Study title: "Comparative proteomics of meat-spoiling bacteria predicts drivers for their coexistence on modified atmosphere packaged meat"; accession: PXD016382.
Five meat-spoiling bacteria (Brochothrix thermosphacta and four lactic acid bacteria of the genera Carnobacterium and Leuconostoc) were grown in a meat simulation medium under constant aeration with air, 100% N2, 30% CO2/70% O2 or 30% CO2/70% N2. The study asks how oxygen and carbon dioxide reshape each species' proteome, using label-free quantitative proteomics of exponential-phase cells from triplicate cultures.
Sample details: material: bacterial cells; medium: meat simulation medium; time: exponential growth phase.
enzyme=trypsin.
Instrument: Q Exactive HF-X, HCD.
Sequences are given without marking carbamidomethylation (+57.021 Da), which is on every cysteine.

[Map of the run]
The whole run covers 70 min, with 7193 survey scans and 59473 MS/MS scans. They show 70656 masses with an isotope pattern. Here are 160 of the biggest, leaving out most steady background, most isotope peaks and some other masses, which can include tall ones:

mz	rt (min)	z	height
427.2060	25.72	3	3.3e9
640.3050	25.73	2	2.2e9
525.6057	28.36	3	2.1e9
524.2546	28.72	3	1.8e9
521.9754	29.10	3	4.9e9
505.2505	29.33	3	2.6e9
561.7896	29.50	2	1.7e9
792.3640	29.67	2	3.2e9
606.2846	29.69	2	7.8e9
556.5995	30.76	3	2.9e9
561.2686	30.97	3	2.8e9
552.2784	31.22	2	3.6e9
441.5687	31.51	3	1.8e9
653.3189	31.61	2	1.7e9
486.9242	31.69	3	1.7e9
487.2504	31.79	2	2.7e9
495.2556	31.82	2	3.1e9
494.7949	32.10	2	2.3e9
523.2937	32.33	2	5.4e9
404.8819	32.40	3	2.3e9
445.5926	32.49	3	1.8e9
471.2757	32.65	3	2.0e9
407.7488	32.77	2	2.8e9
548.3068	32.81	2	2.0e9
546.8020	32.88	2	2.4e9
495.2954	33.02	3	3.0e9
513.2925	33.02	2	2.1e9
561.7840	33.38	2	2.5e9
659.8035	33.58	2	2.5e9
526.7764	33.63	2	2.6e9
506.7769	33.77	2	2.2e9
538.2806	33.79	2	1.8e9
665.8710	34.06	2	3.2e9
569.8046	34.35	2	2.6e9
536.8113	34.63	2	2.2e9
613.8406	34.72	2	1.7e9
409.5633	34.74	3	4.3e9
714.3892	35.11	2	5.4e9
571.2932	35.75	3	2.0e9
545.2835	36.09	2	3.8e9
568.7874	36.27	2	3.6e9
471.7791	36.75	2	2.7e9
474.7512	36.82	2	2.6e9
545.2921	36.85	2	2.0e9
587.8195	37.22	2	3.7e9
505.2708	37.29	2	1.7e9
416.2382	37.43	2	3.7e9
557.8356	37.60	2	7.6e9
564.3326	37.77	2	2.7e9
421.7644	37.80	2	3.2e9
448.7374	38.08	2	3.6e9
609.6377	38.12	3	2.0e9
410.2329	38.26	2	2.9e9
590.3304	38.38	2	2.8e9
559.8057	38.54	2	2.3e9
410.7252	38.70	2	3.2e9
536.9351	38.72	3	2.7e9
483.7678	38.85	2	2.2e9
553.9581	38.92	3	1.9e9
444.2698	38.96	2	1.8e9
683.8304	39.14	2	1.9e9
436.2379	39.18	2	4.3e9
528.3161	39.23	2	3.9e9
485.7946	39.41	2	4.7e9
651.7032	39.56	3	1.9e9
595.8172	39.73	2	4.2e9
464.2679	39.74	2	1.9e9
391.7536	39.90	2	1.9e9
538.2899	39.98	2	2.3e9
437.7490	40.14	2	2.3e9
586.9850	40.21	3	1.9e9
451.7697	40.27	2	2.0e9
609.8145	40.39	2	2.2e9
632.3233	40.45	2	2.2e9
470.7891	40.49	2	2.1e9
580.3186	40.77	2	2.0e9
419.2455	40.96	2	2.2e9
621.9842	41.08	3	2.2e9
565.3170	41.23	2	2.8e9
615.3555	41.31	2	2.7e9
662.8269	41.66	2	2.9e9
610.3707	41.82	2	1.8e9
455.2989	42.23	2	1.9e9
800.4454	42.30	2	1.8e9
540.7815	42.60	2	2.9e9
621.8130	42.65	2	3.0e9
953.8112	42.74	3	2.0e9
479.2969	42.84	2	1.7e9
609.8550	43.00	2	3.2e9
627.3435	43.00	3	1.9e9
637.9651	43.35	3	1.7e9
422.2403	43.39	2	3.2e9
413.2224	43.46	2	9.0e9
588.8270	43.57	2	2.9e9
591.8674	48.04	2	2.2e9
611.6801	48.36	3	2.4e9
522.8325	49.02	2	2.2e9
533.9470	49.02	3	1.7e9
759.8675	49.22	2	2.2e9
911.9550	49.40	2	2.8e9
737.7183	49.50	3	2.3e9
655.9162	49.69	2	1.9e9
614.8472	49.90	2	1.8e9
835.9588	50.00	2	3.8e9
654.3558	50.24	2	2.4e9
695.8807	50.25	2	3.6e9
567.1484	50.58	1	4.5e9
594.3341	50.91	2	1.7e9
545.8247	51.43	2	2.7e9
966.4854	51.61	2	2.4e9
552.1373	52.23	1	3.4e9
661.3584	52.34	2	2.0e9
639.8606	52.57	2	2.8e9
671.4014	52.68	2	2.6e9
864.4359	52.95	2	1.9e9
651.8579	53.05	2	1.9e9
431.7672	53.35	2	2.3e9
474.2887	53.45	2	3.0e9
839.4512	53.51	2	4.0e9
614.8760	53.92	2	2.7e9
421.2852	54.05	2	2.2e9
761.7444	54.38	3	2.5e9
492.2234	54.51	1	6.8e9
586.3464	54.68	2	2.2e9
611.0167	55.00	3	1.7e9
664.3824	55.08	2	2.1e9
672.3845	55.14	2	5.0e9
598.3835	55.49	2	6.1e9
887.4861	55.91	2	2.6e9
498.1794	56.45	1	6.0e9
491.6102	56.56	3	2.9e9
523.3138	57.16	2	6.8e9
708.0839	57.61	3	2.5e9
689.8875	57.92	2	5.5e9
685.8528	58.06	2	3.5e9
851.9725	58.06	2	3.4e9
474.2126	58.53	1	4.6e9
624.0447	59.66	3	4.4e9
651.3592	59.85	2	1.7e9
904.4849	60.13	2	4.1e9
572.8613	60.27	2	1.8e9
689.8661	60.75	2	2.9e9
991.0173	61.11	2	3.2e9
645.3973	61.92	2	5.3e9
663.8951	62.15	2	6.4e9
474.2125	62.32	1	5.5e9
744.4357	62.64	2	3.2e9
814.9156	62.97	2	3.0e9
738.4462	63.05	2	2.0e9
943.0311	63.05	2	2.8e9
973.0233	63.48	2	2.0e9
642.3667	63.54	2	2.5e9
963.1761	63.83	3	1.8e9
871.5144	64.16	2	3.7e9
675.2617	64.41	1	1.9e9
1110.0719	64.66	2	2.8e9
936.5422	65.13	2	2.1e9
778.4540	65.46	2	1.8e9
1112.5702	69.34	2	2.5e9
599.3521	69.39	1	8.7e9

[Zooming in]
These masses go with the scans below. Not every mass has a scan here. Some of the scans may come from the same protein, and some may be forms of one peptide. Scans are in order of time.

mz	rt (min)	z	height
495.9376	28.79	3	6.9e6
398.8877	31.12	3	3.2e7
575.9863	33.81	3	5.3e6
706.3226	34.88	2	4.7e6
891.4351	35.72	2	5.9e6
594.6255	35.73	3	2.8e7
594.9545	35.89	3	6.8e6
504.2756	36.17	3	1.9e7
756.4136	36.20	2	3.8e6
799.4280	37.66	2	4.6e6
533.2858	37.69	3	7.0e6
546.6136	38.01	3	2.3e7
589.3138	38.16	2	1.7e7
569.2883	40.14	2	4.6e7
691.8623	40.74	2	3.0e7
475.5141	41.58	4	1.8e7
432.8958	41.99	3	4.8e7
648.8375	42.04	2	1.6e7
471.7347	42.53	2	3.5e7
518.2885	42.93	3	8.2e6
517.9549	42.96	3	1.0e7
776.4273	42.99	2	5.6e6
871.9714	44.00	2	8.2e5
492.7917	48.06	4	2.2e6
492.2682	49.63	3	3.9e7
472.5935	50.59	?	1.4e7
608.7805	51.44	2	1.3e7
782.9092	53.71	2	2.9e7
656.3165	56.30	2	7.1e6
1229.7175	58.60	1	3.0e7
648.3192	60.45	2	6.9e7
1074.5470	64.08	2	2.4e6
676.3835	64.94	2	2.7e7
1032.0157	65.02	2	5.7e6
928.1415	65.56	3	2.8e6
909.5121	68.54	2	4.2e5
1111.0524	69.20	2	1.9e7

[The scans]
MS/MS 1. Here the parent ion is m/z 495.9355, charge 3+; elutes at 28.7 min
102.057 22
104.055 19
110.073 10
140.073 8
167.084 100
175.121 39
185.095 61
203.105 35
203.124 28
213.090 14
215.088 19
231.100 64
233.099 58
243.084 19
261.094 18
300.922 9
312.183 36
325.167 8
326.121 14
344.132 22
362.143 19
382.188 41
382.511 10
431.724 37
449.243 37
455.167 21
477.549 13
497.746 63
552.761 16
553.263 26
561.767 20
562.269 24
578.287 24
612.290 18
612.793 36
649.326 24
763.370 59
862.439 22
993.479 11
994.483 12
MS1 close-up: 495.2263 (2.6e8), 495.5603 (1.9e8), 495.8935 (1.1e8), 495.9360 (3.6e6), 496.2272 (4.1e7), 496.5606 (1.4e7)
Best candidate: unidentified

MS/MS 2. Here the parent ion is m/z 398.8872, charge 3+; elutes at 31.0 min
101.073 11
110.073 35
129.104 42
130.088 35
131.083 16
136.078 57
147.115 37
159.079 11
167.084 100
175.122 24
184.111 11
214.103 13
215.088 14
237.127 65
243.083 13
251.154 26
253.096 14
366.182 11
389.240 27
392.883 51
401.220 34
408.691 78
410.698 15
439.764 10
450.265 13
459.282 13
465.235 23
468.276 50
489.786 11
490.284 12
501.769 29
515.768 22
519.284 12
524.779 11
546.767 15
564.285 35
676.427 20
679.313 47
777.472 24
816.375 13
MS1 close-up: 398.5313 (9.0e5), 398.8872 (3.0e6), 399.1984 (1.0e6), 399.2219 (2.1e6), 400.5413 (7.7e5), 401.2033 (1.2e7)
Best candidate: QMGTTYRPLK, probability 0.99
From: Class I SAM-dependent RNA methyltransferase (MX635_11440, A0A2R8A113)
Peaks accounted for:
  147.115 y1 +K
  676.427 y5
  777.472 y6 +T
  389.240 y6 2+
  439.764 y7 2+ +T
  468.276 y8 2+ +G
  129.104 y1-H2O
  130.088 y1-NH3
  243.083 b2-NH3
  410.698 b7-H2O 2+
  515.768 b9-H2O 2+
  101.073 a1
  392.883 precursor-H2O 3+
  136.078 Y immonium
Likely also present: TYLHDYPER, charge 3, m/z 398.53; its peaks: y1 175.122, y3 401.220, y4 564.285, y5 679.313, y6 816.375

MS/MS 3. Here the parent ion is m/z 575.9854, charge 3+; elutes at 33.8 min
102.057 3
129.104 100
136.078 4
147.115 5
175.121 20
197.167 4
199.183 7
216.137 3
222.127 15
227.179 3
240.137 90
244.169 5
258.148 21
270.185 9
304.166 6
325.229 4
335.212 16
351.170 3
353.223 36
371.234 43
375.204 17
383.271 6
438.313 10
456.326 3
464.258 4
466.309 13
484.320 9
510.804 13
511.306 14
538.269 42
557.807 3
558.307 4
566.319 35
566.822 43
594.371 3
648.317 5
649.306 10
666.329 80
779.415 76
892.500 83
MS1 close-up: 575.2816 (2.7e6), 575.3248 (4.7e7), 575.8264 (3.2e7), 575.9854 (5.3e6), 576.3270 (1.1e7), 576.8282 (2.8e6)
Best candidate: SKLYSVSDCQAIVKK, probability 0.60
From: Class I SAM-dependent RNA methyltransferase (MX635_11440, A0A2R8A113), if the peptide is right
Peaks accounted for:
  147.115 y1 +K
  216.137 b2 +SK
  335.212 y6-NH3 2+
  136.078 Y immonium

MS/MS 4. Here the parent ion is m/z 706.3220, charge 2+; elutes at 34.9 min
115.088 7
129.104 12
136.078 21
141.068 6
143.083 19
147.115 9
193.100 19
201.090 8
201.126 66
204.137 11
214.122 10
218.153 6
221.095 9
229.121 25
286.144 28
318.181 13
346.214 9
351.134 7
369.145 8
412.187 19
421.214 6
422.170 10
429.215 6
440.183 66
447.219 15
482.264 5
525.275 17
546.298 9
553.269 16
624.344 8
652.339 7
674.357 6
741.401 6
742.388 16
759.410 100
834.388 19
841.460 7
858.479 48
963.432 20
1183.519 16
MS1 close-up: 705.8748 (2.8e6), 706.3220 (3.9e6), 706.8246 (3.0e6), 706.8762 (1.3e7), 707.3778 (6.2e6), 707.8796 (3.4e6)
Best candidate: DLGYECQVENGK, probability 0.99
From: Class I SAM-dependent RNA methyltransferase (MX635_11440, A0A2R8A113)
Peaks accounted for:
  147.115 y1 +K
  204.137 y2 +G
  318.181 y3 +N
  546.298 y5 +VE
  674.357 y6 +Q
  834.388 y7 +C
  963.432 y8 +E
  1183.519 y10 +GY
  229.121 b2 +DL
  286.144 b3 +G
  129.104 y1-H2O
  429.215 y4-H2O
  201.126 a2
  136.078 Y immonium

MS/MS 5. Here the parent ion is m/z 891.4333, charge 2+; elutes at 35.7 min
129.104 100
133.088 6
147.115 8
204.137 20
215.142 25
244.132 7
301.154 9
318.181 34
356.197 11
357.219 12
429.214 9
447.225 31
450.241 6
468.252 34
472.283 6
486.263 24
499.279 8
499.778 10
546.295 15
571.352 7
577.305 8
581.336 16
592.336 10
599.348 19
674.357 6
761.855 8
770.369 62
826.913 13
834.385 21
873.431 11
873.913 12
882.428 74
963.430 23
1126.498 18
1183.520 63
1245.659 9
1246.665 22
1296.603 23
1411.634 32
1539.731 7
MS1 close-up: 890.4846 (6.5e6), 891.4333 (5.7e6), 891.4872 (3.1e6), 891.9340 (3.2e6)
Against scan 4, the neutral mass is about 370.22 Da heavier. Shared peaks include scan 4's y1, y2, y3, y5, y6, y7, y8 and y10. Shifted by that mass: scan 4's b2 to 599.348 (b5 here).
Best candidate: EIKDLGYECQVENGK, probability 0.99
From: Class I SAM-dependent RNA methyltransferase (MX635_11440, A0A2R8A113)
Peaks accounted for:
  147.115 y1 +K
  204.137 y2 +G
  318.181 y3 +N
  447.225 y4 +E
  546.295 y5 +V
  674.357 y6 +Q
  834.385 y7 +C
  963.430 y8 +E
  1126.498 y9 +Y
  1183.520 y10 +G
  1296.603 y11 +L
  1411.634 y12 +D
  1539.731 y13 +K
  770.369 y13 2+
  826.913 y14 2+ +I
  486.263 b4
  599.348 b5 +L
  129.104 y1-H2O
  301.154 y3-NH3
  429.214 y4-H2O
  761.855 y13-NH3 2+
  468.252 b4-H2O
  581.336 b5-H2O
  215.142 a2
  571.352 a5
  882.428 precursor-H2O 2+
  244.132 KD internal
  357.219 IKD internal

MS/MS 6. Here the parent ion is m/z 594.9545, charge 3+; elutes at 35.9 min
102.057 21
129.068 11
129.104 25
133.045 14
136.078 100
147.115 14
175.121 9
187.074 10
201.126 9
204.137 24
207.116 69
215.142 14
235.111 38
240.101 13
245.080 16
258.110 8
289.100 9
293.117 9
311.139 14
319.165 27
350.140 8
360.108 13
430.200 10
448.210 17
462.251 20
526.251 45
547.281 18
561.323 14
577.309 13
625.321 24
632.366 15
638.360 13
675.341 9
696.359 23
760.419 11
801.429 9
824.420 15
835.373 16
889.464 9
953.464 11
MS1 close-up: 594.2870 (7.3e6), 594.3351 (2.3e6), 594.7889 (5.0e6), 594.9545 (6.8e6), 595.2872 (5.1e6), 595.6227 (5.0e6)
Against scan 5, this peptide measures about 0.99 Da heavier. Recurring here: scan 5's y1 and y2. Moved by the same mass: scan 5's y3 to 319.165, y4 to 448.210, y5 to 547.281, y6 to 675.341, y7 to 835.373.
Best candidate: EIKDLGYECQVEN[Deamidated]GK, probability 0.99
From: Class I SAM-dependent RNA methyltransferase (MX635_11440, A0A2R8A113)
Peaks accounted for:
  147.115 y1 +K
  204.137 y2 +G
  319.165 y3 +N[Deamidated]
  448.210 y4 +E
  547.281 y5 +V
  675.341 y6 +Q
  835.373 y7 +C
  129.104 y1-H2O
  430.200 y4-H2O
  638.360 b6-H2O
  801.429 b7-H2O
  102.057 a1
  215.142 a2
  350.140 GYE internal
  133.045 C(cam) immonium
  136.078 Y immonium

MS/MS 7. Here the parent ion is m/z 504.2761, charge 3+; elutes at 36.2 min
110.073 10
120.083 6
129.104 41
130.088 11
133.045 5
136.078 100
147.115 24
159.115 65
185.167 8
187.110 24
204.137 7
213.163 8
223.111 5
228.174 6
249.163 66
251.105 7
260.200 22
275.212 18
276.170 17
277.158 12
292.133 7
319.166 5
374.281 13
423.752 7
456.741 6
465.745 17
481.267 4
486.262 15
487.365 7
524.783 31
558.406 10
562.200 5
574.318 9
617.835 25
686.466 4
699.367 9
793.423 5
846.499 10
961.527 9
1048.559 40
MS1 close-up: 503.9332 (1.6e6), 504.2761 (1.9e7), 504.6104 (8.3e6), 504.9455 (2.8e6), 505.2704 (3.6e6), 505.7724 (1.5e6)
Best candidate: LYSVSDCQAIVKK, probability 0.99
From: Class I SAM-dependent RNA methyltransferase (MX635_11440, A0A2R8A113)
Peaks accounted for:
  147.115 y1 +K
  275.212 y2 +K
  374.281 y3 +V
  487.365 y4 +I
  558.406 y5 +A
  686.466 y6 +Q
  846.499 y7 +C
  423.752 y7 2+
  961.527 y8 +D
  481.267 y8 2+
  1048.559 y9 +S
  524.783 y9 2+
  574.318 y10 2+ +V
  617.835 y11 2+ +S
  699.367 y12 2+ +Y
  277.158 b2 +LY
  129.104 y1-H2O
  130.088 y1-NH3
  249.163 a2
  159.115 SV-CO internal
  185.167 IV-CO internal
  187.110 SV internal
  213.163 IV internal
  223.111 YS-CO internal
  228.174 VK internal
  251.105 YS internal
  133.045 C(cam) immonium
  136.078 Y immonium

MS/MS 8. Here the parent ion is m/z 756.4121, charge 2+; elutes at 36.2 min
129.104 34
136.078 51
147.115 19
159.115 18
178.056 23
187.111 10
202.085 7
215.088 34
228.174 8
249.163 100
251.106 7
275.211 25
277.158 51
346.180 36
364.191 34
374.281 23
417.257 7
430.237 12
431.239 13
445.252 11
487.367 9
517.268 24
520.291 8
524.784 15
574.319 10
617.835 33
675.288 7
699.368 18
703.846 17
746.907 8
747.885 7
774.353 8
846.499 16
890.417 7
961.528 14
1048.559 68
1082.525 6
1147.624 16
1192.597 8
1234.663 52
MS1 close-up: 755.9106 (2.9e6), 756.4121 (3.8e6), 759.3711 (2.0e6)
Best candidate: LYSVSDCQAIVKK with an M+1 precursor, probability 0.99
From: Class I SAM-dependent RNA methyltransferase (MX635_11440, A0A2R8A113)
Peaks accounted for:
  147.115 y1 +K
  275.211 y2 +K
  374.281 y3 +V
  487.367 y4 +I
  846.499 y7 +CQA
  961.528 y8 +D
  1048.559 y9 +S
  524.784 y9 2+
  1147.624 y10 +V
  574.319 y10 2+
  1234.663 y11 +S
  617.835 y11 2+
  699.368 y12 2+ +Y
  277.158 b2 +LY
  364.191 b3 +S
  129.104 y1-H2O
  346.180 b3-H2O
  445.252 b4-H2O
  249.163 a2
  746.907 precursor-H2O 2+
  159.115 SV-CO internal
  187.111 SV internal
  228.174 VK internal
  251.106 YS internal
  136.078 Y immonium

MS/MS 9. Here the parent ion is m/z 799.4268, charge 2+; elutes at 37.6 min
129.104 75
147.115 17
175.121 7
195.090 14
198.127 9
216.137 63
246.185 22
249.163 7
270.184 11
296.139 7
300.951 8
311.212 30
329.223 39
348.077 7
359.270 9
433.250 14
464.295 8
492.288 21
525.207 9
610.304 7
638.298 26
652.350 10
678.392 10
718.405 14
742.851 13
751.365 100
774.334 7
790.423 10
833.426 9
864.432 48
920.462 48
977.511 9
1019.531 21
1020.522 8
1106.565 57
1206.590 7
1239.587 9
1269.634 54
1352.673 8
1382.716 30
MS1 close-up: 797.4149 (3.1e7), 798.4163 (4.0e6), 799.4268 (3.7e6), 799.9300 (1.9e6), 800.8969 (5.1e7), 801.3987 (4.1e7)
Best candidate: SKLYSVSDCQAIVK, probability 0.99
From: Class I SAM-dependent RNA methyltransferase (MX635_11440, A0A2R8A113)
Peaks accounted for:
  147.115 y1 +K
  246.185 y2 +V
  359.270 y3 +I
  718.405 y6 +CQA
  833.426 y7 +D
  920.462 y8 +S
  1019.531 y9 +V
  1106.565 y10 +S
  1269.634 y11 +Y
  1382.716 y12 +L
  216.137 b2 +SK
  329.223 b3 +L
  492.288 b4 +Y
  678.392 b6 +SV
  1239.587 b11
  1352.673 b12 +I
  129.104 y1-H2O
  198.127 b2-H2O
  311.212 b3-H2O
  464.295 a4
  790.423 precursor-H2O 2+

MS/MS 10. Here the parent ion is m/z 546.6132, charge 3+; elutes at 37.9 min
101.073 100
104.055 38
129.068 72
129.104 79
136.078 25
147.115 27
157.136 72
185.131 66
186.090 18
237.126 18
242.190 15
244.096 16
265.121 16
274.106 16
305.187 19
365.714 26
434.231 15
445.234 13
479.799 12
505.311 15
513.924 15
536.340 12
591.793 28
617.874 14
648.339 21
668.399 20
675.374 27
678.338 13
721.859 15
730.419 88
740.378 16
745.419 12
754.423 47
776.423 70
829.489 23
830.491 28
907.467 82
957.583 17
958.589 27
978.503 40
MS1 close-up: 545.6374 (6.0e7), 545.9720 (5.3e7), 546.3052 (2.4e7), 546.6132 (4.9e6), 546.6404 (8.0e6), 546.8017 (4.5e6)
Best candidate: ENVLAAYHHAVEER, probability 0.90
From: S-adenosylmethionine:tRNA ribosyltransferase-isomerase (queA, A0AAW8RC43)
Peaks accounted for:
  740.378 y6
  591.793 y10 2+
  648.339 y11 2+ +L
  244.096 b2 +EN
  136.078 Y immonium

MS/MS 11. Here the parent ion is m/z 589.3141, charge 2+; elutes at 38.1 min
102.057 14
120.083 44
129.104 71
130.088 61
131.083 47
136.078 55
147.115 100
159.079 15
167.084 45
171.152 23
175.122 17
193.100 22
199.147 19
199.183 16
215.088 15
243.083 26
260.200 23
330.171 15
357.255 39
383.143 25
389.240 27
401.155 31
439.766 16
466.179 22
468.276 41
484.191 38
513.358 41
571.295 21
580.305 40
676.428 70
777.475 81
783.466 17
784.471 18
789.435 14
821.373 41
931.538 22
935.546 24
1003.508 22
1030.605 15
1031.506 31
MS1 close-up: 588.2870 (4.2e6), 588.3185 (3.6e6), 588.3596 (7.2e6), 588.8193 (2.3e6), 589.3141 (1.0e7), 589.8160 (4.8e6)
Compared with scan 2, the neutral mass is about 17.03 Da lighter. Recurring here: that scan's y1, y5, y6, y6 2+, y7 2+ and y8 2+.
Best candidate: [Gln->pyro-Glu]-QMGTTYRPLK, probability 0.99
From: Class I SAM-dependent RNA methyltransferase (MX635_11440, A0A2R8A113)
Peaks accounted for:
  147.115 y1 +K
  260.200 y2 +L
  357.255 y3 +P
  513.358 y4 +R
  676.428 y5 +Y
  777.475 y6 +T
  389.240 y6 2+
  439.766 y7 2+ +T
  935.546 y8 +G
  468.276 y8 2+
  243.083 b2 +[Gln->pyro-Glu]-QM
  401.155 b4 +GT
  821.373 b7 +TYR
  1031.506 b9 +PL
  129.104 y1-H2O
  130.088 y1-NH3
  383.143 b4-H2O
  484.191 b5-H2O
  215.088 a2
  580.305 precursor-H2O 2+
  131.083 GT-CO internal
  159.079 GT internal
  136.078 Y immonium

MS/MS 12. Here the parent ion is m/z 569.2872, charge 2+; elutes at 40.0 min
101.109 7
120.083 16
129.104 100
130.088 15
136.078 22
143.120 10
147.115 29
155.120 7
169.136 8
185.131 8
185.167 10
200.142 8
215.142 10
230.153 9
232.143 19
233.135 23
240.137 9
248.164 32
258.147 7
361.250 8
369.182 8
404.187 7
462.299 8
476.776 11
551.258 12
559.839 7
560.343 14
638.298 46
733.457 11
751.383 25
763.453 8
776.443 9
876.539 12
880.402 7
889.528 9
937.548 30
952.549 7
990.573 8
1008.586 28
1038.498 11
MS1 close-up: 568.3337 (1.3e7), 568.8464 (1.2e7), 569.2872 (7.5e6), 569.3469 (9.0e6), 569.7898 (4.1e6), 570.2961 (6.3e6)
Best candidate: VGTEISFGDGR, probability 0.99
From: S-adenosylmethionine:tRNA ribosyltransferase-isomerase (queA, A0AAW8RC43)
Peaks accounted for:
  232.143 y2 +GR
  551.258 y5 +FGD
  638.298 y6 +S
  751.383 y7 +I
  1038.498 y10 +GTE
  258.147 b3 +VGT
  240.137 b3-H2O
  369.182 b4-H2O
  129.104 a2
  230.153 a3
  120.083 F immonium

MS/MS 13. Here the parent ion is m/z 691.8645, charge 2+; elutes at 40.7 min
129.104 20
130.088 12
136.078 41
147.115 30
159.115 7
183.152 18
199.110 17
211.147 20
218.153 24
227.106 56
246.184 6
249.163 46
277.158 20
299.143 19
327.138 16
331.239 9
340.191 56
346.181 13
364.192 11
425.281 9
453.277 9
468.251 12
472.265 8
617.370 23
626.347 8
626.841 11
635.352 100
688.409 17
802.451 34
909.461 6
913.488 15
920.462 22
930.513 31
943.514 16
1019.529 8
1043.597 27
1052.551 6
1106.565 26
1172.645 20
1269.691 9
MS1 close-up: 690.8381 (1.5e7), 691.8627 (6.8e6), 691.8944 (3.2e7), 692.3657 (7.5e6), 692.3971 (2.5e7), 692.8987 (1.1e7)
Compared with scan 7, the neutral mass is about 128.09 Da lighter. Shared peaks include scan 7's b2 and y1. Shifted by that mass: that scan's y3 to 246.184 (y2 here), y9 to 920.462 (y8 here).
Best candidate: LYSVSDCQAIVK, probability 0.90
From: Class I SAM-dependent RNA methyltransferase (MX635_11440, A0A2R8A113)
Peaks accounted for:
  147.115 y1 +K
  246.184 y2 +V
  920.462 y8
  1019.529 y9 +V
  1106.565 y10 +S
  277.158 b2 +LY
  364.192 b3 +S
  129.104 y1-H2O
  130.088 y1-NH3
  346.181 b3-H2O
  249.163 a2
  136.078 Y immonium

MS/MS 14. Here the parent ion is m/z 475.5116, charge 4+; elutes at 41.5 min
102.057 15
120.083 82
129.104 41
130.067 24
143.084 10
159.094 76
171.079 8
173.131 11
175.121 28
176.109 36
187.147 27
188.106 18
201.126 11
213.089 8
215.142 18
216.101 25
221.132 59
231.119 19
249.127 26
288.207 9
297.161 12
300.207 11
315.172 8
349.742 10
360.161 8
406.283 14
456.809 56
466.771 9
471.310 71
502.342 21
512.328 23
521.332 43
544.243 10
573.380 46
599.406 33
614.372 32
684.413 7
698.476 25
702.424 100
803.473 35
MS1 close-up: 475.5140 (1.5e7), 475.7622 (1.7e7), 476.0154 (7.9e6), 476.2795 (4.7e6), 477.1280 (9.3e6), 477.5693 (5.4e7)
Best candidate: NTVNDQWETLVKPAKR, probability 0.90
From: S-adenosylmethionine:tRNA ribosyltransferase-isomerase (queA, A0AAW8RC43)
Peaks accounted for:
  175.121 y1 +R
  471.310 y4 +PAK
  599.406 y5 +K
  300.207 y5 2+
  698.476 y6 +V
  349.742 y6 2+
  406.283 y7 2+ +L
  456.809 y8 2+ +T
  521.332 y9 2+ +E
  614.372 y10 2+ +W
  216.101 b2 +NT
  315.172 b3 +V
  544.243 b5 +ND
  512.328 y9-H2O 2+
  297.161 b3-H2O
  188.106 a2
  173.131 TV-CO internal
  187.147 TL-CO internal
  201.126 TV internal
  215.142 TL internal
  102.057 E immonium
  159.094 W immonium
Likely also present: FTEATLIR, charge 2, m/z 475.78; its peaks: b2 249.127, y2 288.207, y4 502.342, y5 573.380, y6 702.424, y7 803.473

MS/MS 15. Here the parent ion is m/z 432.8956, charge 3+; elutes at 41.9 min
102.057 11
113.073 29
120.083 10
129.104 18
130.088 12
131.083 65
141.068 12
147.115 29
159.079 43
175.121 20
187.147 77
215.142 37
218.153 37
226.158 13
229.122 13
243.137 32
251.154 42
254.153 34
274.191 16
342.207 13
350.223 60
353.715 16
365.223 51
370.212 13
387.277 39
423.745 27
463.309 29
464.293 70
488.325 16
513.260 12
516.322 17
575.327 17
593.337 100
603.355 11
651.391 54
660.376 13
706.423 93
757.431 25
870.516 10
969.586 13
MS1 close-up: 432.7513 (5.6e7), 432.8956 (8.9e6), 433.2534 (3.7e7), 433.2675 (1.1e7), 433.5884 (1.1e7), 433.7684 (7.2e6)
Best candidate: ATVVEELEHGGR, probability 0.60
From: S-adenosylmethionine:tRNA ribosyltransferase-isomerase (queA, A0AAW8RC43), if the peptide is right
Peaks accounted for:
  175.121 y1 +R
  513.260 y9 2+
  254.153 b3-H2O

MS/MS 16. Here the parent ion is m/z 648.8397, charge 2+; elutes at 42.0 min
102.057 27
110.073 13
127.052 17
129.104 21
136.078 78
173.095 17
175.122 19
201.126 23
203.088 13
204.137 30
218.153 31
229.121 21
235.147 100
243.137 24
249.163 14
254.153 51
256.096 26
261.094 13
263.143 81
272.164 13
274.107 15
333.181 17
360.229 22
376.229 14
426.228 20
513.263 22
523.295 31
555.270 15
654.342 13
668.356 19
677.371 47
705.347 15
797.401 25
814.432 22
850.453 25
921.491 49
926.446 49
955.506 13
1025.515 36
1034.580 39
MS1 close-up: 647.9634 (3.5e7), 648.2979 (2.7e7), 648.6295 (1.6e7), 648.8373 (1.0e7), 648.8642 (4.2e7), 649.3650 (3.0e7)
Best candidate: ATVVEELEHGGR, probability 0.99
From: S-adenosylmethionine:tRNA ribosyltransferase-isomerase (queA, A0AAW8RC43)
Peaks accounted for:
  175.122 y1 +R
  426.228 y4 +HGG
  555.270 y5 +E
  668.356 y6 +L
  797.401 y7 +E
  926.446 y8 +E
  1025.515 y9 +V
  513.263 y9 2+
  173.095 b2 +AT
  272.164 b3 +V
  254.153 b3-H2O
  102.057 E immonium
  110.073 H immonium
Likely also present: VYLANNVYGVGK, charge 2, m/z 648.86; its peaks: y2 204.137, b2 263.143, y4 360.229, b3 376.229, y5 523.295, y8 850.453, y9 921.491, y10 1034.580

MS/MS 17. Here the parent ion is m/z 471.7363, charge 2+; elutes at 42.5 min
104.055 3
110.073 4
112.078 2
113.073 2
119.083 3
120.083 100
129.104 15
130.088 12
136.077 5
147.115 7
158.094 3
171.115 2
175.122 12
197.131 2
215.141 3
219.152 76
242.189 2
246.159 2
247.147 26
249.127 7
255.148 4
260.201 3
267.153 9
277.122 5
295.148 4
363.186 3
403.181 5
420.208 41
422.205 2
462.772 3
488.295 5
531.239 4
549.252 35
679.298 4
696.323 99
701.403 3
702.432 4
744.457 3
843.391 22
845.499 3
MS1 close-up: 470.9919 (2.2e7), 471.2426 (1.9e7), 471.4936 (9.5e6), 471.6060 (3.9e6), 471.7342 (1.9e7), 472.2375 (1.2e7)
Best candidate: VFFEGGMR, probability 0.99
From: Class I SAM-dependent RNA methyltransferase (MX635_11440, A0A2R8A113)
Peaks accounted for:
  175.122 y1 +R
  363.186 y3 +GM
  420.208 y4 +G
  549.252 y5 +E
  696.323 y6 +F
  843.391 y7 +F
  247.147 b2 +VF
  158.094 y1-NH3
  403.181 y4-NH3
  531.239 y5-H2O
  679.298 y6-NH3
  219.152 a2
  249.127 FE-CO internal
  267.153 FF-CO internal
  277.122 FE internal
  295.148 FF internal
  104.055 M immonium
  120.083 F immonium

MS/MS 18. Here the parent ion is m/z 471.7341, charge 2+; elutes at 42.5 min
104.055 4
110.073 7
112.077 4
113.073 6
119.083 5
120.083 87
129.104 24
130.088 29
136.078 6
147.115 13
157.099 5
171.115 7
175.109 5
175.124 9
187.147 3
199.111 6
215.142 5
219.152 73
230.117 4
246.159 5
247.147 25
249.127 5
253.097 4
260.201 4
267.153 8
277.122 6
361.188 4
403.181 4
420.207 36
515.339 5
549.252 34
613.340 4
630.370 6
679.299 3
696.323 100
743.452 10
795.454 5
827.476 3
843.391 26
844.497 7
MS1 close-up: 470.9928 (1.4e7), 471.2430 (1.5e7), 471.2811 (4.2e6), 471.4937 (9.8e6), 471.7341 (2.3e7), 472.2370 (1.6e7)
Same precursor as scan 17 and at about the same time. Shared peaks include scan 17's b2, y4, y5, y6 and y7.
Best candidate: VFFEGGMR, probability 0.99
From: Class I SAM-dependent RNA methyltransferase (MX635_11440, A0A2R8A113)
Peaks accounted for:
  420.207 y4
  549.252 y5 +E
  696.323 y6 +F
  843.391 y7 +F
  247.147 b2 +VF
  403.181 y4-NH3
  679.299 y6-NH3
  219.152 a2
  249.127 FE-CO internal
  277.122 FE internal
  104.055 M immonium
  120.083 F immonium

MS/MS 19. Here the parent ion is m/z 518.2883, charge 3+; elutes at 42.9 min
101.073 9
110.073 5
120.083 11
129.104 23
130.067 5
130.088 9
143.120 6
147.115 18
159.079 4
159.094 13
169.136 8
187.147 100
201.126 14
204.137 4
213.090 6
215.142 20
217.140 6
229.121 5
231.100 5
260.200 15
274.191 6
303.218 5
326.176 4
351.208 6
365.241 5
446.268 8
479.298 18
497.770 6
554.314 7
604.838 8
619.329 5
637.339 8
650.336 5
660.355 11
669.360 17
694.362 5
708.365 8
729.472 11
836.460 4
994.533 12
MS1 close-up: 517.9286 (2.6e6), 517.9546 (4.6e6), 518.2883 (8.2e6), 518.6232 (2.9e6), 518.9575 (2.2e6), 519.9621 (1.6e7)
Best candidate: TLETIGTKFDGEIK with an M+1 precursor, probability 0.99
From: S-adenosylmethionine:tRNA ribosyltransferase-isomerase (queA, A0AAW8RC43)
Peaks accounted for:
  147.115 y1 +K
  260.200 y2 +I
  446.268 y4 +GE
  708.365 y6 +FD
  836.460 y7 +K
  994.533 y9 +GT
  497.770 y9 2+
  554.314 y10 2+ +I
  604.838 y11 2+ +T
  669.360 y12 2+ +E
  215.142 b2 +TL
  129.104 y1-H2O
  130.088 y1-NH3
  660.355 y12-H2O 2+
  326.176 b3-H2O
  694.362 b13-H2O 2+
  187.147 a2
  159.079 GT internal
  213.090 ET-H2O internal
  231.100 ET internal
  120.083 F immonium

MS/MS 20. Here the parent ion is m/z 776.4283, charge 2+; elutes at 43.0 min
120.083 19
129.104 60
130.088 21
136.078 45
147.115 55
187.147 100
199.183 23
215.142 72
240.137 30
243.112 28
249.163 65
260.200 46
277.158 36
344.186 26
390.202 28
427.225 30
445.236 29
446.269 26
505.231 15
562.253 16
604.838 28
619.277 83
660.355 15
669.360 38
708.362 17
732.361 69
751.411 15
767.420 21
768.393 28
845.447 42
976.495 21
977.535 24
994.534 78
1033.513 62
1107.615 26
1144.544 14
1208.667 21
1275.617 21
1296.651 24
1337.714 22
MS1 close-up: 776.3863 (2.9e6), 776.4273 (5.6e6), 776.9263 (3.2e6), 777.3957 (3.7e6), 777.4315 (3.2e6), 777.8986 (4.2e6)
Best candidate: TLETIGTKFDGEIK, probability 0.99
From: S-adenosylmethionine:tRNA ribosyltransferase-isomerase (queA, A0AAW8RC43)
Peaks accounted for:
  147.115 y1 +K
  260.200 y2 +I
  446.269 y4 +GE
  708.362 y6 +FD
  994.534 y9 +GTK
  1107.615 y10 +I
  1208.667 y11 +T
  604.838 y11 2+
  1337.714 y12 +E
  669.360 y12 2+
  215.142 b2 +TL
  344.186 b3 +E
  445.236 b4 +T
  129.104 y1-H2O
  130.088 y1-NH3
  660.355 y12-H2O 2+
  427.225 b4-H2O
  1275.617 b12-NH3
  187.147 a2
  767.420 precursor-H2O 2+
  120.083 F immonium

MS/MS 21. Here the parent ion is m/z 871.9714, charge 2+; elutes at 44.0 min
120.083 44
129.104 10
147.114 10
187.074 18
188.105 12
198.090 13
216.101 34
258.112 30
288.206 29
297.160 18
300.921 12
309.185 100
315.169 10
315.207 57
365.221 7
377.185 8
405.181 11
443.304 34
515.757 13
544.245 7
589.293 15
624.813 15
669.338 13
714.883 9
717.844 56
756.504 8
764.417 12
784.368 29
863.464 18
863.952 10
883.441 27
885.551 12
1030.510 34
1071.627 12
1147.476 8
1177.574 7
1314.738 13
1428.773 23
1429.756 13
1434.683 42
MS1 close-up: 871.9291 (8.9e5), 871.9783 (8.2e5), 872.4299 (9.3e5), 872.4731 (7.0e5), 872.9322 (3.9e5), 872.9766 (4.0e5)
Relative to scan 14, the neutral mass is about 156.09 Da lighter. Recurring here: that scan's b2, b3 and b5.
Best candidate: NTVNDQWETLVKPAK, probability 0.99
From: S-adenosylmethionine:tRNA ribosyltransferase-isomerase (queA, A0AAW8RC43)
Peaks accounted for:
  147.114 y1 +K
  315.207 y3 +PA
  443.304 y4 +K
  756.504 y7 +TLV
  885.551 y8 +E
  1071.627 y9 +W
  1314.738 y11 +DQ
  1428.773 y12 +N
  714.883 y12 2+
  764.417 y13 2+ +V
  216.101 b2 +NT
  315.169 b3 +V
  544.245 b5 +ND
  129.104 y1-H2O
  198.090 b2-H2O
  297.160 b3-H2O
  188.105 a2
  863.464 precursor-NH3 2+

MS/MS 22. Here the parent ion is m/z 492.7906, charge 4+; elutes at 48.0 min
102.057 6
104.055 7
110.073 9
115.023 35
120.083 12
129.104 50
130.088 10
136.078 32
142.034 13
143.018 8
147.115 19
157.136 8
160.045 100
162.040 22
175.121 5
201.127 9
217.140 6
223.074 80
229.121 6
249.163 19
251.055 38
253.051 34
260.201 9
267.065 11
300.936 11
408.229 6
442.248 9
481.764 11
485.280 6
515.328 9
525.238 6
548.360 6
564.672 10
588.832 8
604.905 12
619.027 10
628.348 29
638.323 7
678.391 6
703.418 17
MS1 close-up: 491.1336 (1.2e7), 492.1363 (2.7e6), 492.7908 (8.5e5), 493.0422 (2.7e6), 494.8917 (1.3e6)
Best candidate: LYGTKPETGGHLEVLLLK, probability 0.90
From: S-adenosylmethionine:tRNA ribosyltransferase-isomerase (queA, A0AAW8RC43)
Peaks accounted for:
  147.115 y1 +K
  260.201 y2 +L
  703.418 y13 2+
  564.672 y16 3+ +GTK
  619.027 y17 3+ +Y
  129.104 y1-H2O
  130.088 y1-NH3
  249.163 a2
  102.057 E immonium
  110.073 H immonium
  136.078 Y immonium

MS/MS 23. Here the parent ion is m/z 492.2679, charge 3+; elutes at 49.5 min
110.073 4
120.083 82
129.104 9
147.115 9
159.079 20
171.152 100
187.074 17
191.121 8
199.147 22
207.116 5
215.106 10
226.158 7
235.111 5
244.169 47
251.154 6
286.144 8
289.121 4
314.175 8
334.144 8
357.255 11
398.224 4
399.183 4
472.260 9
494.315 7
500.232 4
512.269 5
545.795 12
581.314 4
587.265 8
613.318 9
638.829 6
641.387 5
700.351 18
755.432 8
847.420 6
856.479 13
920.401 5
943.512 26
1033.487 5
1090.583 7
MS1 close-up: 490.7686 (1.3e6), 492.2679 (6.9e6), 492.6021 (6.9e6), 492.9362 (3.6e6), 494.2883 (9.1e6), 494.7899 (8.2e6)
Best candidate: VVDAFSTNFHLPK, probability 0.99
From: S-adenosylmethionine:tRNA ribosyltransferase-isomerase (queA, A0AAW8RC43)
Peaks accounted for:
  147.115 y1 +K
  244.169 y2 +P
  357.255 y3 +L
  494.315 y4 +H
  641.387 y5 +F
  755.432 y6 +N
  856.479 y7 +T
  943.512 y8 +S
  472.260 y8 2+
  1090.583 y9 +F
  545.795 y9 2+
  581.314 y10 2+ +A
  638.829 y11 2+ +D
  199.147 b2 +VV
  314.175 b3 +D
  129.104 y1-H2O
  226.158 y2-H2O
  171.152 a2
  159.079 DA-CO internal
  187.074 DA internal
  207.116 FS-CO internal
  215.106 VD internal
  235.111 FS internal
  251.154 HL internal
  286.144 VDA internal
  334.144 DAF internal
  398.224 FHL internal
  399.183 NFH internal
  500.232 TNFH internal
  512.269 NFHL internal
  110.073 H immonium
  120.083 F immonium

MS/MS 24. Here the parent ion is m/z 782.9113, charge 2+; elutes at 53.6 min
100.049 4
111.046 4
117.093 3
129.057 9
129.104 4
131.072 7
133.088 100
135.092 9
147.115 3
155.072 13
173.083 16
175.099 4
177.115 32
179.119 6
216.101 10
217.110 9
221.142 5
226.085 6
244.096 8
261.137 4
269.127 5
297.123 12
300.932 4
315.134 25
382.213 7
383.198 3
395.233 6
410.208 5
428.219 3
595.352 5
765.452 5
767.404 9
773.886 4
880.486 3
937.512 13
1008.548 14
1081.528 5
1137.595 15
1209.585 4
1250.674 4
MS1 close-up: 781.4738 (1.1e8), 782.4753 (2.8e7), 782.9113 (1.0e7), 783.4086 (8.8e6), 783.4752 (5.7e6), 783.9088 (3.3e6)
Best candidate: ENAIEAGLGDSITFK, probability 0.99
From: Class I SAM-dependent RNA methyltransferase (MX635_11440, A0A2R8A113)
Peaks accounted for:
  147.115 y1 +K
  395.233 y3 +TF
  595.352 y5 +SI
  767.404 y7 +GD
  880.486 y8 +L
  937.512 y9 +G
  1008.548 y10 +A
  1137.595 y11 +E
  1250.674 y12 +I
  244.096 b2 +EN
  315.134 b3 +A
  428.219 b4 +I
  129.104 y1-H2O
  226.085 b2-H2O
  297.123 b3-H2O
  410.208 b4-H2O
  216.101 a2

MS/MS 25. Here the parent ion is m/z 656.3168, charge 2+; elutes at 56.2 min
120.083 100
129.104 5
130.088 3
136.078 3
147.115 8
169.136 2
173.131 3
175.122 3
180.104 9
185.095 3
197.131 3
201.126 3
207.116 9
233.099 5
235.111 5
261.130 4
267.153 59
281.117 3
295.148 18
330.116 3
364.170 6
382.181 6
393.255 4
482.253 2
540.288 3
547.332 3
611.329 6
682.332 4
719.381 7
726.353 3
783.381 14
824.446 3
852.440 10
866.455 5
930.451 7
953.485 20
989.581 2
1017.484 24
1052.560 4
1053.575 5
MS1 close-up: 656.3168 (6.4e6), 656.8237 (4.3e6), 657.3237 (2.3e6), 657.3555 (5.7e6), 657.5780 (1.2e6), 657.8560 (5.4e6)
Best candidate: FFSFGDAM[Oxidation]FVK, probability 0.99
From: S-adenosylmethionine:tRNA ribosyltransferase-isomerase (queA, A0AAW8RC43)
Peaks accounted for:
  147.115 y1 +K
  393.255 y3 +FV
  540.288 y4 +M[Oxidation]
  611.329 y5 +A
  726.353 y6 +D
  783.381 y7 +G
  930.451 y8 +F
  1017.484 y9 +S
  295.148 b2 +FF
  382.181 b3 +S
  129.104 y1-H2O
  130.088 y1-NH3
  547.332 y5-CH4SO
  719.381 y7-CH4SO
  866.455 y8-CH4SO
  953.485 y9-CH4SO
  364.170 b3-H2O
  267.153 a2
  207.116 FS-CO internal
  235.111 FS internal
  120.083 F immonium
Likely also present: EMSIGLAEMGFK, charge 2, m/z 656.83; its peaks: y4 482.253, y6 682.332, y8 852.440, y10 1052.560

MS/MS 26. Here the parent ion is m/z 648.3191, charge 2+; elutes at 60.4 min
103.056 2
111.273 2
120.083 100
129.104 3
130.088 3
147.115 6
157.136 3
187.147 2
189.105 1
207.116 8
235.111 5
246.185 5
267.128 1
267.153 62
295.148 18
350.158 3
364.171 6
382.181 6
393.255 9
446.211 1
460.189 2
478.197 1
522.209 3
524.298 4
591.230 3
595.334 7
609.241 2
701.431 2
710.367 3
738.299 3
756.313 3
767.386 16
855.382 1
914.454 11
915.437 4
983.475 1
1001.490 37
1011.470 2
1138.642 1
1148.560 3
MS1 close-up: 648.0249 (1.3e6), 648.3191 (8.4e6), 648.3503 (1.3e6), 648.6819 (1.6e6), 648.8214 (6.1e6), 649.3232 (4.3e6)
Against scan 25, the neutral mass is about 16.00 Da lighter. Recurring here: that scan's b2, b3, y1 and y3. Moved by the same mass: that scan's y4 to 524.298, y5 to 595.334, y6 to 710.367, y7 to 767.386, y8 to 914.454.
Best candidate: FFSFGDAMFVK, probability 0.99
From: S-adenosylmethionine:tRNA ribosyltransferase-isomerase (queA, A0AAW8RC43)
Peaks accounted for:
  147.115 y1 +K
  246.185 y2 +V
  393.255 y3 +F
  524.298 y4 +M
  595.334 y5 +A
  710.367 y6 +D
  767.386 y7 +G
  914.454 y8 +F
  1001.490 y9 +S
  1148.560 y10 +F
  295.148 b2 +FF
  382.181 b3 +S
  129.104 y1-H2O
  130.088 y1-NH3
  983.475 y9-H2O
  364.171 b3-H2O
  267.153 a2
  207.116 FS-CO internal
  235.111 FS internal
  350.158 AMF internal
  120.083 F immonium

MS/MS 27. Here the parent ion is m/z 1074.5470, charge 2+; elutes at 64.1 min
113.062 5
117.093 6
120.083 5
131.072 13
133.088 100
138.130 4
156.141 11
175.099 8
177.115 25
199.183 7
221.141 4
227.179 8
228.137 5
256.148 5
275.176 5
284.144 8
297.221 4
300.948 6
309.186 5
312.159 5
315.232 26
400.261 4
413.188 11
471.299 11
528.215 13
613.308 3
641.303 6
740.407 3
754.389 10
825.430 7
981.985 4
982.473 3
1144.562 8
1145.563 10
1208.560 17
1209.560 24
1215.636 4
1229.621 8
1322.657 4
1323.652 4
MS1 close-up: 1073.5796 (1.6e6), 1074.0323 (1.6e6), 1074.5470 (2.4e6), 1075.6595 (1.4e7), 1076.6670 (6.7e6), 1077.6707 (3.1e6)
Best candidate: ALPWEDLLPM[Oxidation]DACFPVAGK with an M+2 precursor, probability 0.25
From: Class I SAM-dependent RNA methyltransferase (MX635_11440, A0A2R8A113), if the peptide is right
Peaks accounted for:
  275.176 y3 +AGK
  471.299 y5 +PV
  1208.560 y11
  825.430 b7
  120.083 F immonium
  1209.560 y11 isotope

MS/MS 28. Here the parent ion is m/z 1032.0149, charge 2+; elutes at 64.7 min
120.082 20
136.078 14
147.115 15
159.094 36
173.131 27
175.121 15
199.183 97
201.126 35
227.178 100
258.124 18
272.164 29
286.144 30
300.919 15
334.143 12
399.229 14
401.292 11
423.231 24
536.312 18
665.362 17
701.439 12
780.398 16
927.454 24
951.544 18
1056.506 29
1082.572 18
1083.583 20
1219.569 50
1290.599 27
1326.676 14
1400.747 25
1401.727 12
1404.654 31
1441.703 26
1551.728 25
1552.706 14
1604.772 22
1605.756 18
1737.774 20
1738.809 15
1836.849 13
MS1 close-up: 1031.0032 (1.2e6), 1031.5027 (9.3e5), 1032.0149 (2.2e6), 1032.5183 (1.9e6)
Best candidate: IIVGEFNAYEFDELFEK, probability 0.99
From: Class I SAM-dependent RNA methyltransferase (MX635_11440, A0A2R8A113)
Peaks accounted for:
  147.115 y1 +K
  423.231 y3 +FE
  536.312 y4 +L
  665.362 y5 +E
  780.398 y6 +D
  927.454 y7 +F
  1056.506 y8 +E
  1219.569 y9 +Y
  1290.599 y10 +A
  1404.654 y11 +N
  1551.728 y12 +F
  1737.774 y14 +GE
  1836.849 y15 +V
  227.178 b2 +II
  199.183 a2
  286.144 VGE internal
  334.143 GEF internal
  399.229 IVGE internal
  120.082 F immonium
  136.078 Y immonium

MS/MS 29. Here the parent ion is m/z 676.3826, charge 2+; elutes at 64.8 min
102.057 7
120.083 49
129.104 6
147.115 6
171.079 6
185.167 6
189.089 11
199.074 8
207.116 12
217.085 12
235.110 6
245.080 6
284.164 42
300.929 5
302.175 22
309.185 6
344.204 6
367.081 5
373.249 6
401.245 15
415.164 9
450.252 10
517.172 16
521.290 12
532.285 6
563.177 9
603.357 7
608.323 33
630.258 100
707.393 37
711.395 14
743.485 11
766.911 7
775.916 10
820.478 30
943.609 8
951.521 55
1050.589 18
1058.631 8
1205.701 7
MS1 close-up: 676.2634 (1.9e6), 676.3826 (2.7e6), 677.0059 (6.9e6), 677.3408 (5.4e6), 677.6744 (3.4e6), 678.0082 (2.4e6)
Best candidate: STLVMLVSAFAGR, probability 0.99
From: S-adenosylmethionine:tRNA ribosyltransferase-isomerase (queA, A0AAW8RC43)
Peaks accounted for:
  450.252 y4
  521.290 y5 +A
  608.323 y6 +S
  707.393 y7 +V
  820.478 y8 +L
  951.521 y9 +M
  1050.589 y10 +V
  189.089 b2 +ST
  302.175 b3 +L
  401.245 b4 +V
  532.285 b5 +M
  171.079 b2-H2O
  284.164 b3-H2O
  373.249 a4
  344.204 LVM internal
  120.083 F immonium

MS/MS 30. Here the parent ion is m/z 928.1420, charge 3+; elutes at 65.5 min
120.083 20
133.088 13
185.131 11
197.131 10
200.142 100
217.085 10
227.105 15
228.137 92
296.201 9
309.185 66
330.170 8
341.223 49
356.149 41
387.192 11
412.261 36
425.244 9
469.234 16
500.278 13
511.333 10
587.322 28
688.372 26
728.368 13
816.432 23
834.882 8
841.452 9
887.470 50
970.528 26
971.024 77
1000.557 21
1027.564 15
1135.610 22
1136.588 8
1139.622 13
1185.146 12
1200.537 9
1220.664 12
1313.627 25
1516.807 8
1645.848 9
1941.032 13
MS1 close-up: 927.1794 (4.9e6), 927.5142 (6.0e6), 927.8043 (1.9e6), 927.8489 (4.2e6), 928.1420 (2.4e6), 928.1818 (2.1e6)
Best candidate: MLSTKDFDFDLPEELIAQTPLSDR with an M+1 precursor, probability 0.90
From: S-adenosylmethionine:tRNA ribosyltransferase-isomerase (queA, A0AAW8RC43)
Peaks accounted for:
  587.322 y5
  688.372 y6 +T
  816.432 y7 +Q
  887.470 y8 +A
  1000.557 y9 +I
  1200.537 b10
  1313.627 b11 +L
  834.882 b14 2+ +PEE
  356.149 PEE internal
  469.234 LPEE internal
  120.083 F immonium

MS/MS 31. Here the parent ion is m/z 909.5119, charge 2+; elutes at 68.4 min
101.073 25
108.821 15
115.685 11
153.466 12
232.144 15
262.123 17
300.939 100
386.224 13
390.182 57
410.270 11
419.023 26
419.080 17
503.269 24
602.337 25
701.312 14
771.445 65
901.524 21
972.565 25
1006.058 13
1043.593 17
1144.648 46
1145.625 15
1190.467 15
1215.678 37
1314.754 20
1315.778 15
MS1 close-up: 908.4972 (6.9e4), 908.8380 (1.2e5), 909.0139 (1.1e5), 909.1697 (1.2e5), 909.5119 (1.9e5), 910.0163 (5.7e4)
Best candidate: NFQLVATAASGIEALVGR with an M+1 precursor, probability 0.99
From: Class I SAM-dependent RNA methyltransferase (MX635_11440, A0A2R8A113)
Peaks accounted for:
  232.144 y2 +GR
  901.524 y9
  972.565 y10 +A
  1043.593 y11 +A
  1144.648 y12 +T
  1215.678 y13 +A
  1314.754 y14 +V
  262.123 b2 +NF
  390.182 b3 +Q
  503.269 b4 +L
  602.337 b5 +V
  101.073 Q immonium

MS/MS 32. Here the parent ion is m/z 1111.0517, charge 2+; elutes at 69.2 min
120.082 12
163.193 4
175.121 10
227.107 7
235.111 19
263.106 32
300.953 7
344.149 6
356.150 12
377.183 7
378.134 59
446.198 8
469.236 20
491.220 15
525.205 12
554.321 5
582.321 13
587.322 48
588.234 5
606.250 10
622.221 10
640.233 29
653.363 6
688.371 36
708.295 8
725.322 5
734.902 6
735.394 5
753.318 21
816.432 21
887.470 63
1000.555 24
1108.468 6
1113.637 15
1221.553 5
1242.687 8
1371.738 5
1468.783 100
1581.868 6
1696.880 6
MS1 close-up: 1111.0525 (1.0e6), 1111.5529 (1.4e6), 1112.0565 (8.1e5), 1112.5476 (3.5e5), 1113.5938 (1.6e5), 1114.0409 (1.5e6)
Best candidate: DFDFDLPEELIAQTPLSDR, probability 0.99
From: S-adenosylmethionine:tRNA ribosyltransferase-isomerase (queA, A0AAW8RC43)
Peaks accounted for:
  175.121 y1 +R
  377.183 y3 +SD
  587.322 y5 +PL
  688.371 y6 +T
  816.432 y7 +Q
  887.470 y8 +A
  1000.555 y9 +I
  1113.637 y10 +L
  1242.687 y11 +E
  1371.738 y12 +E
  1468.783 y13 +P
  734.902 y13 2+
  1581.868 y14 +L
  263.106 b2 +DF
  378.134 b3 +D
  525.205 b4 +F
  640.233 b5 +D
  753.318 b6 +L
  1108.468 b9 +PEE
  1221.553 b10 +L
  622.221 b5-H2O
  235.111 a2
  725.322 a6
  227.107 PE internal
  356.150 PEE internal
  469.236 LPEE internal
  491.220 DFDL internal
  582.321 PEELI internal
  653.363 PEELIA internal
  120.082 F immonium

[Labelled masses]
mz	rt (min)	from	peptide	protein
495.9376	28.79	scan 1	unknown	-
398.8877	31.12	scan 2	QMGTTYRPLK	Class I SAM-dependent RNA methyltransferase (A0A2R8A113)
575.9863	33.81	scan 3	SKLYSVSDCQAIVKK (uncertain)	Class I SAM-dependent RNA methyltransferase (A0A2R8A113), if the peptide is right
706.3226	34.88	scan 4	DLGYECQVENGK	Class I SAM-dependent RNA methyltransferase (A0A2R8A113)
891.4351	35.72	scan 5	EIKDLGYECQVENGK	Class I SAM-dependent RNA methyltransferase (A0A2R8A113)
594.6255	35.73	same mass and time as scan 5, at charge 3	EIKDLGYECQVENGK	Class I SAM-dependent RNA methyltransferase (A0A2R8A113)
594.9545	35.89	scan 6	EIKDLGYECQVEN[Deamidated]GK	Class I SAM-dependent RNA methyltransferase (A0A2R8A113)
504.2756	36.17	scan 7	LYSVSDCQAIVKK	Class I SAM-dependent RNA methyltransferase (A0A2R8A113)
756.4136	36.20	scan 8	LYSVSDCQAIVKK with an M+1 precursor	Class I SAM-dependent RNA methyltransferase (A0A2R8A113)
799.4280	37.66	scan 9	SKLYSVSDCQAIVK	Class I SAM-dependent RNA methyltransferase (A0A2R8A113)
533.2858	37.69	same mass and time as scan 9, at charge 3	SKLYSVSDCQAIVK	Class I SAM-dependent RNA methyltransferase (A0A2R8A113)
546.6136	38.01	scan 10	ENVLAAYHHAVEER	queA
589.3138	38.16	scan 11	[Gln->pyro-Glu]-QMGTTYRPLK	Class I SAM-dependent RNA methyltransferase (A0A2R8A113)
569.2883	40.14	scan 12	VGTEISFGDGR	queA
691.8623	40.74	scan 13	LYSVSDCQAIVK	Class I SAM-dependent RNA methyltransferase (A0A2R8A113)
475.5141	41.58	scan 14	NTVNDQWETLVKPAKR	queA
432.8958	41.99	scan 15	ATVVEELEHGGR (uncertain)	queA, if the peptide is right
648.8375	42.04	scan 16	ATVVEELEHGGR	queA
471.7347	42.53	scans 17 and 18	VFFEGGMR	Class I SAM-dependent RNA methyltransferase (A0A2R8A113)
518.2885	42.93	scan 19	TLETIGTKFDGEIK with an M+1 precursor	queA
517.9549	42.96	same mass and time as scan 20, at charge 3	TLETIGTKFDGEIK	queA
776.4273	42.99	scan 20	TLETIGTKFDGEIK	queA
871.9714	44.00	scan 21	NTVNDQWETLVKPAK	queA
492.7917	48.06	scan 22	LYGTKPETGGHLEVLLLK	queA
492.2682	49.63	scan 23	VVDAFSTNFHLPK	queA
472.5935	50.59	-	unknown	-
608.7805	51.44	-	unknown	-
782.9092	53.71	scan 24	ENAIEAGLGDSITFK	Class I SAM-dependent RNA methyltransferase (A0A2R8A113)
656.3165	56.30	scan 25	FFSFGDAM[Oxidation]FVK	queA
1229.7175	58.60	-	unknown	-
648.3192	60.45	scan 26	FFSFGDAMFVK	queA
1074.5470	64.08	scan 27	ALPWEDLLPM[Oxidation]DACFPVAGK with an M+2 precursor (only a guess)	Class I SAM-dependent RNA methyltransferase (A0A2R8A113), if the peptide is right
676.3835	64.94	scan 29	STLVMLVSAFAGR	queA
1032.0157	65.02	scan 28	IIVGEFNAYEFDELFEK	Class I SAM-dependent RNA methyltransferase (A0A2R8A113)
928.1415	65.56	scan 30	MLSTKDFDFDLPEELIAQTPLSDR with an M+1 precursor	queA
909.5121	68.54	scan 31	NFQLVATAASGIEALVGR with an M+1 precursor	Class I SAM-dependent RNA methyltransferase (A0A2R8A113)
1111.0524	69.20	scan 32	DFDFDLPEELIAQTPLSDR	queA

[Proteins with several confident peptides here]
- Scans 2, 4, 5, 6, 7, 8, 9, 11, 13, 17, 18, 24, 28 and 31: 10 peptides of Class I SAM-dependent RNA methyltransferase (MX635_11440, A0A2R8A113). These scans cover residues 3-43, 60-76, 101-115, 270-284 and 322-331 of its 381 residues. Scans 3 and 27 may belong here too.
- Scans 10, 12, 14, 16, 19, 20, 21, 22, 23, 25, 26, 29, 30 and 32: 12 peptides of S-adenosylmethionine:tRNA ribosyltransferase-isomerase (queA, A0AAW8RC43). These scans cover residues 1-24, 69-102, 105-115, 118-129, 260-273, 291-330 and 333-343 of its 343 residues. Scan 15 may belong here too.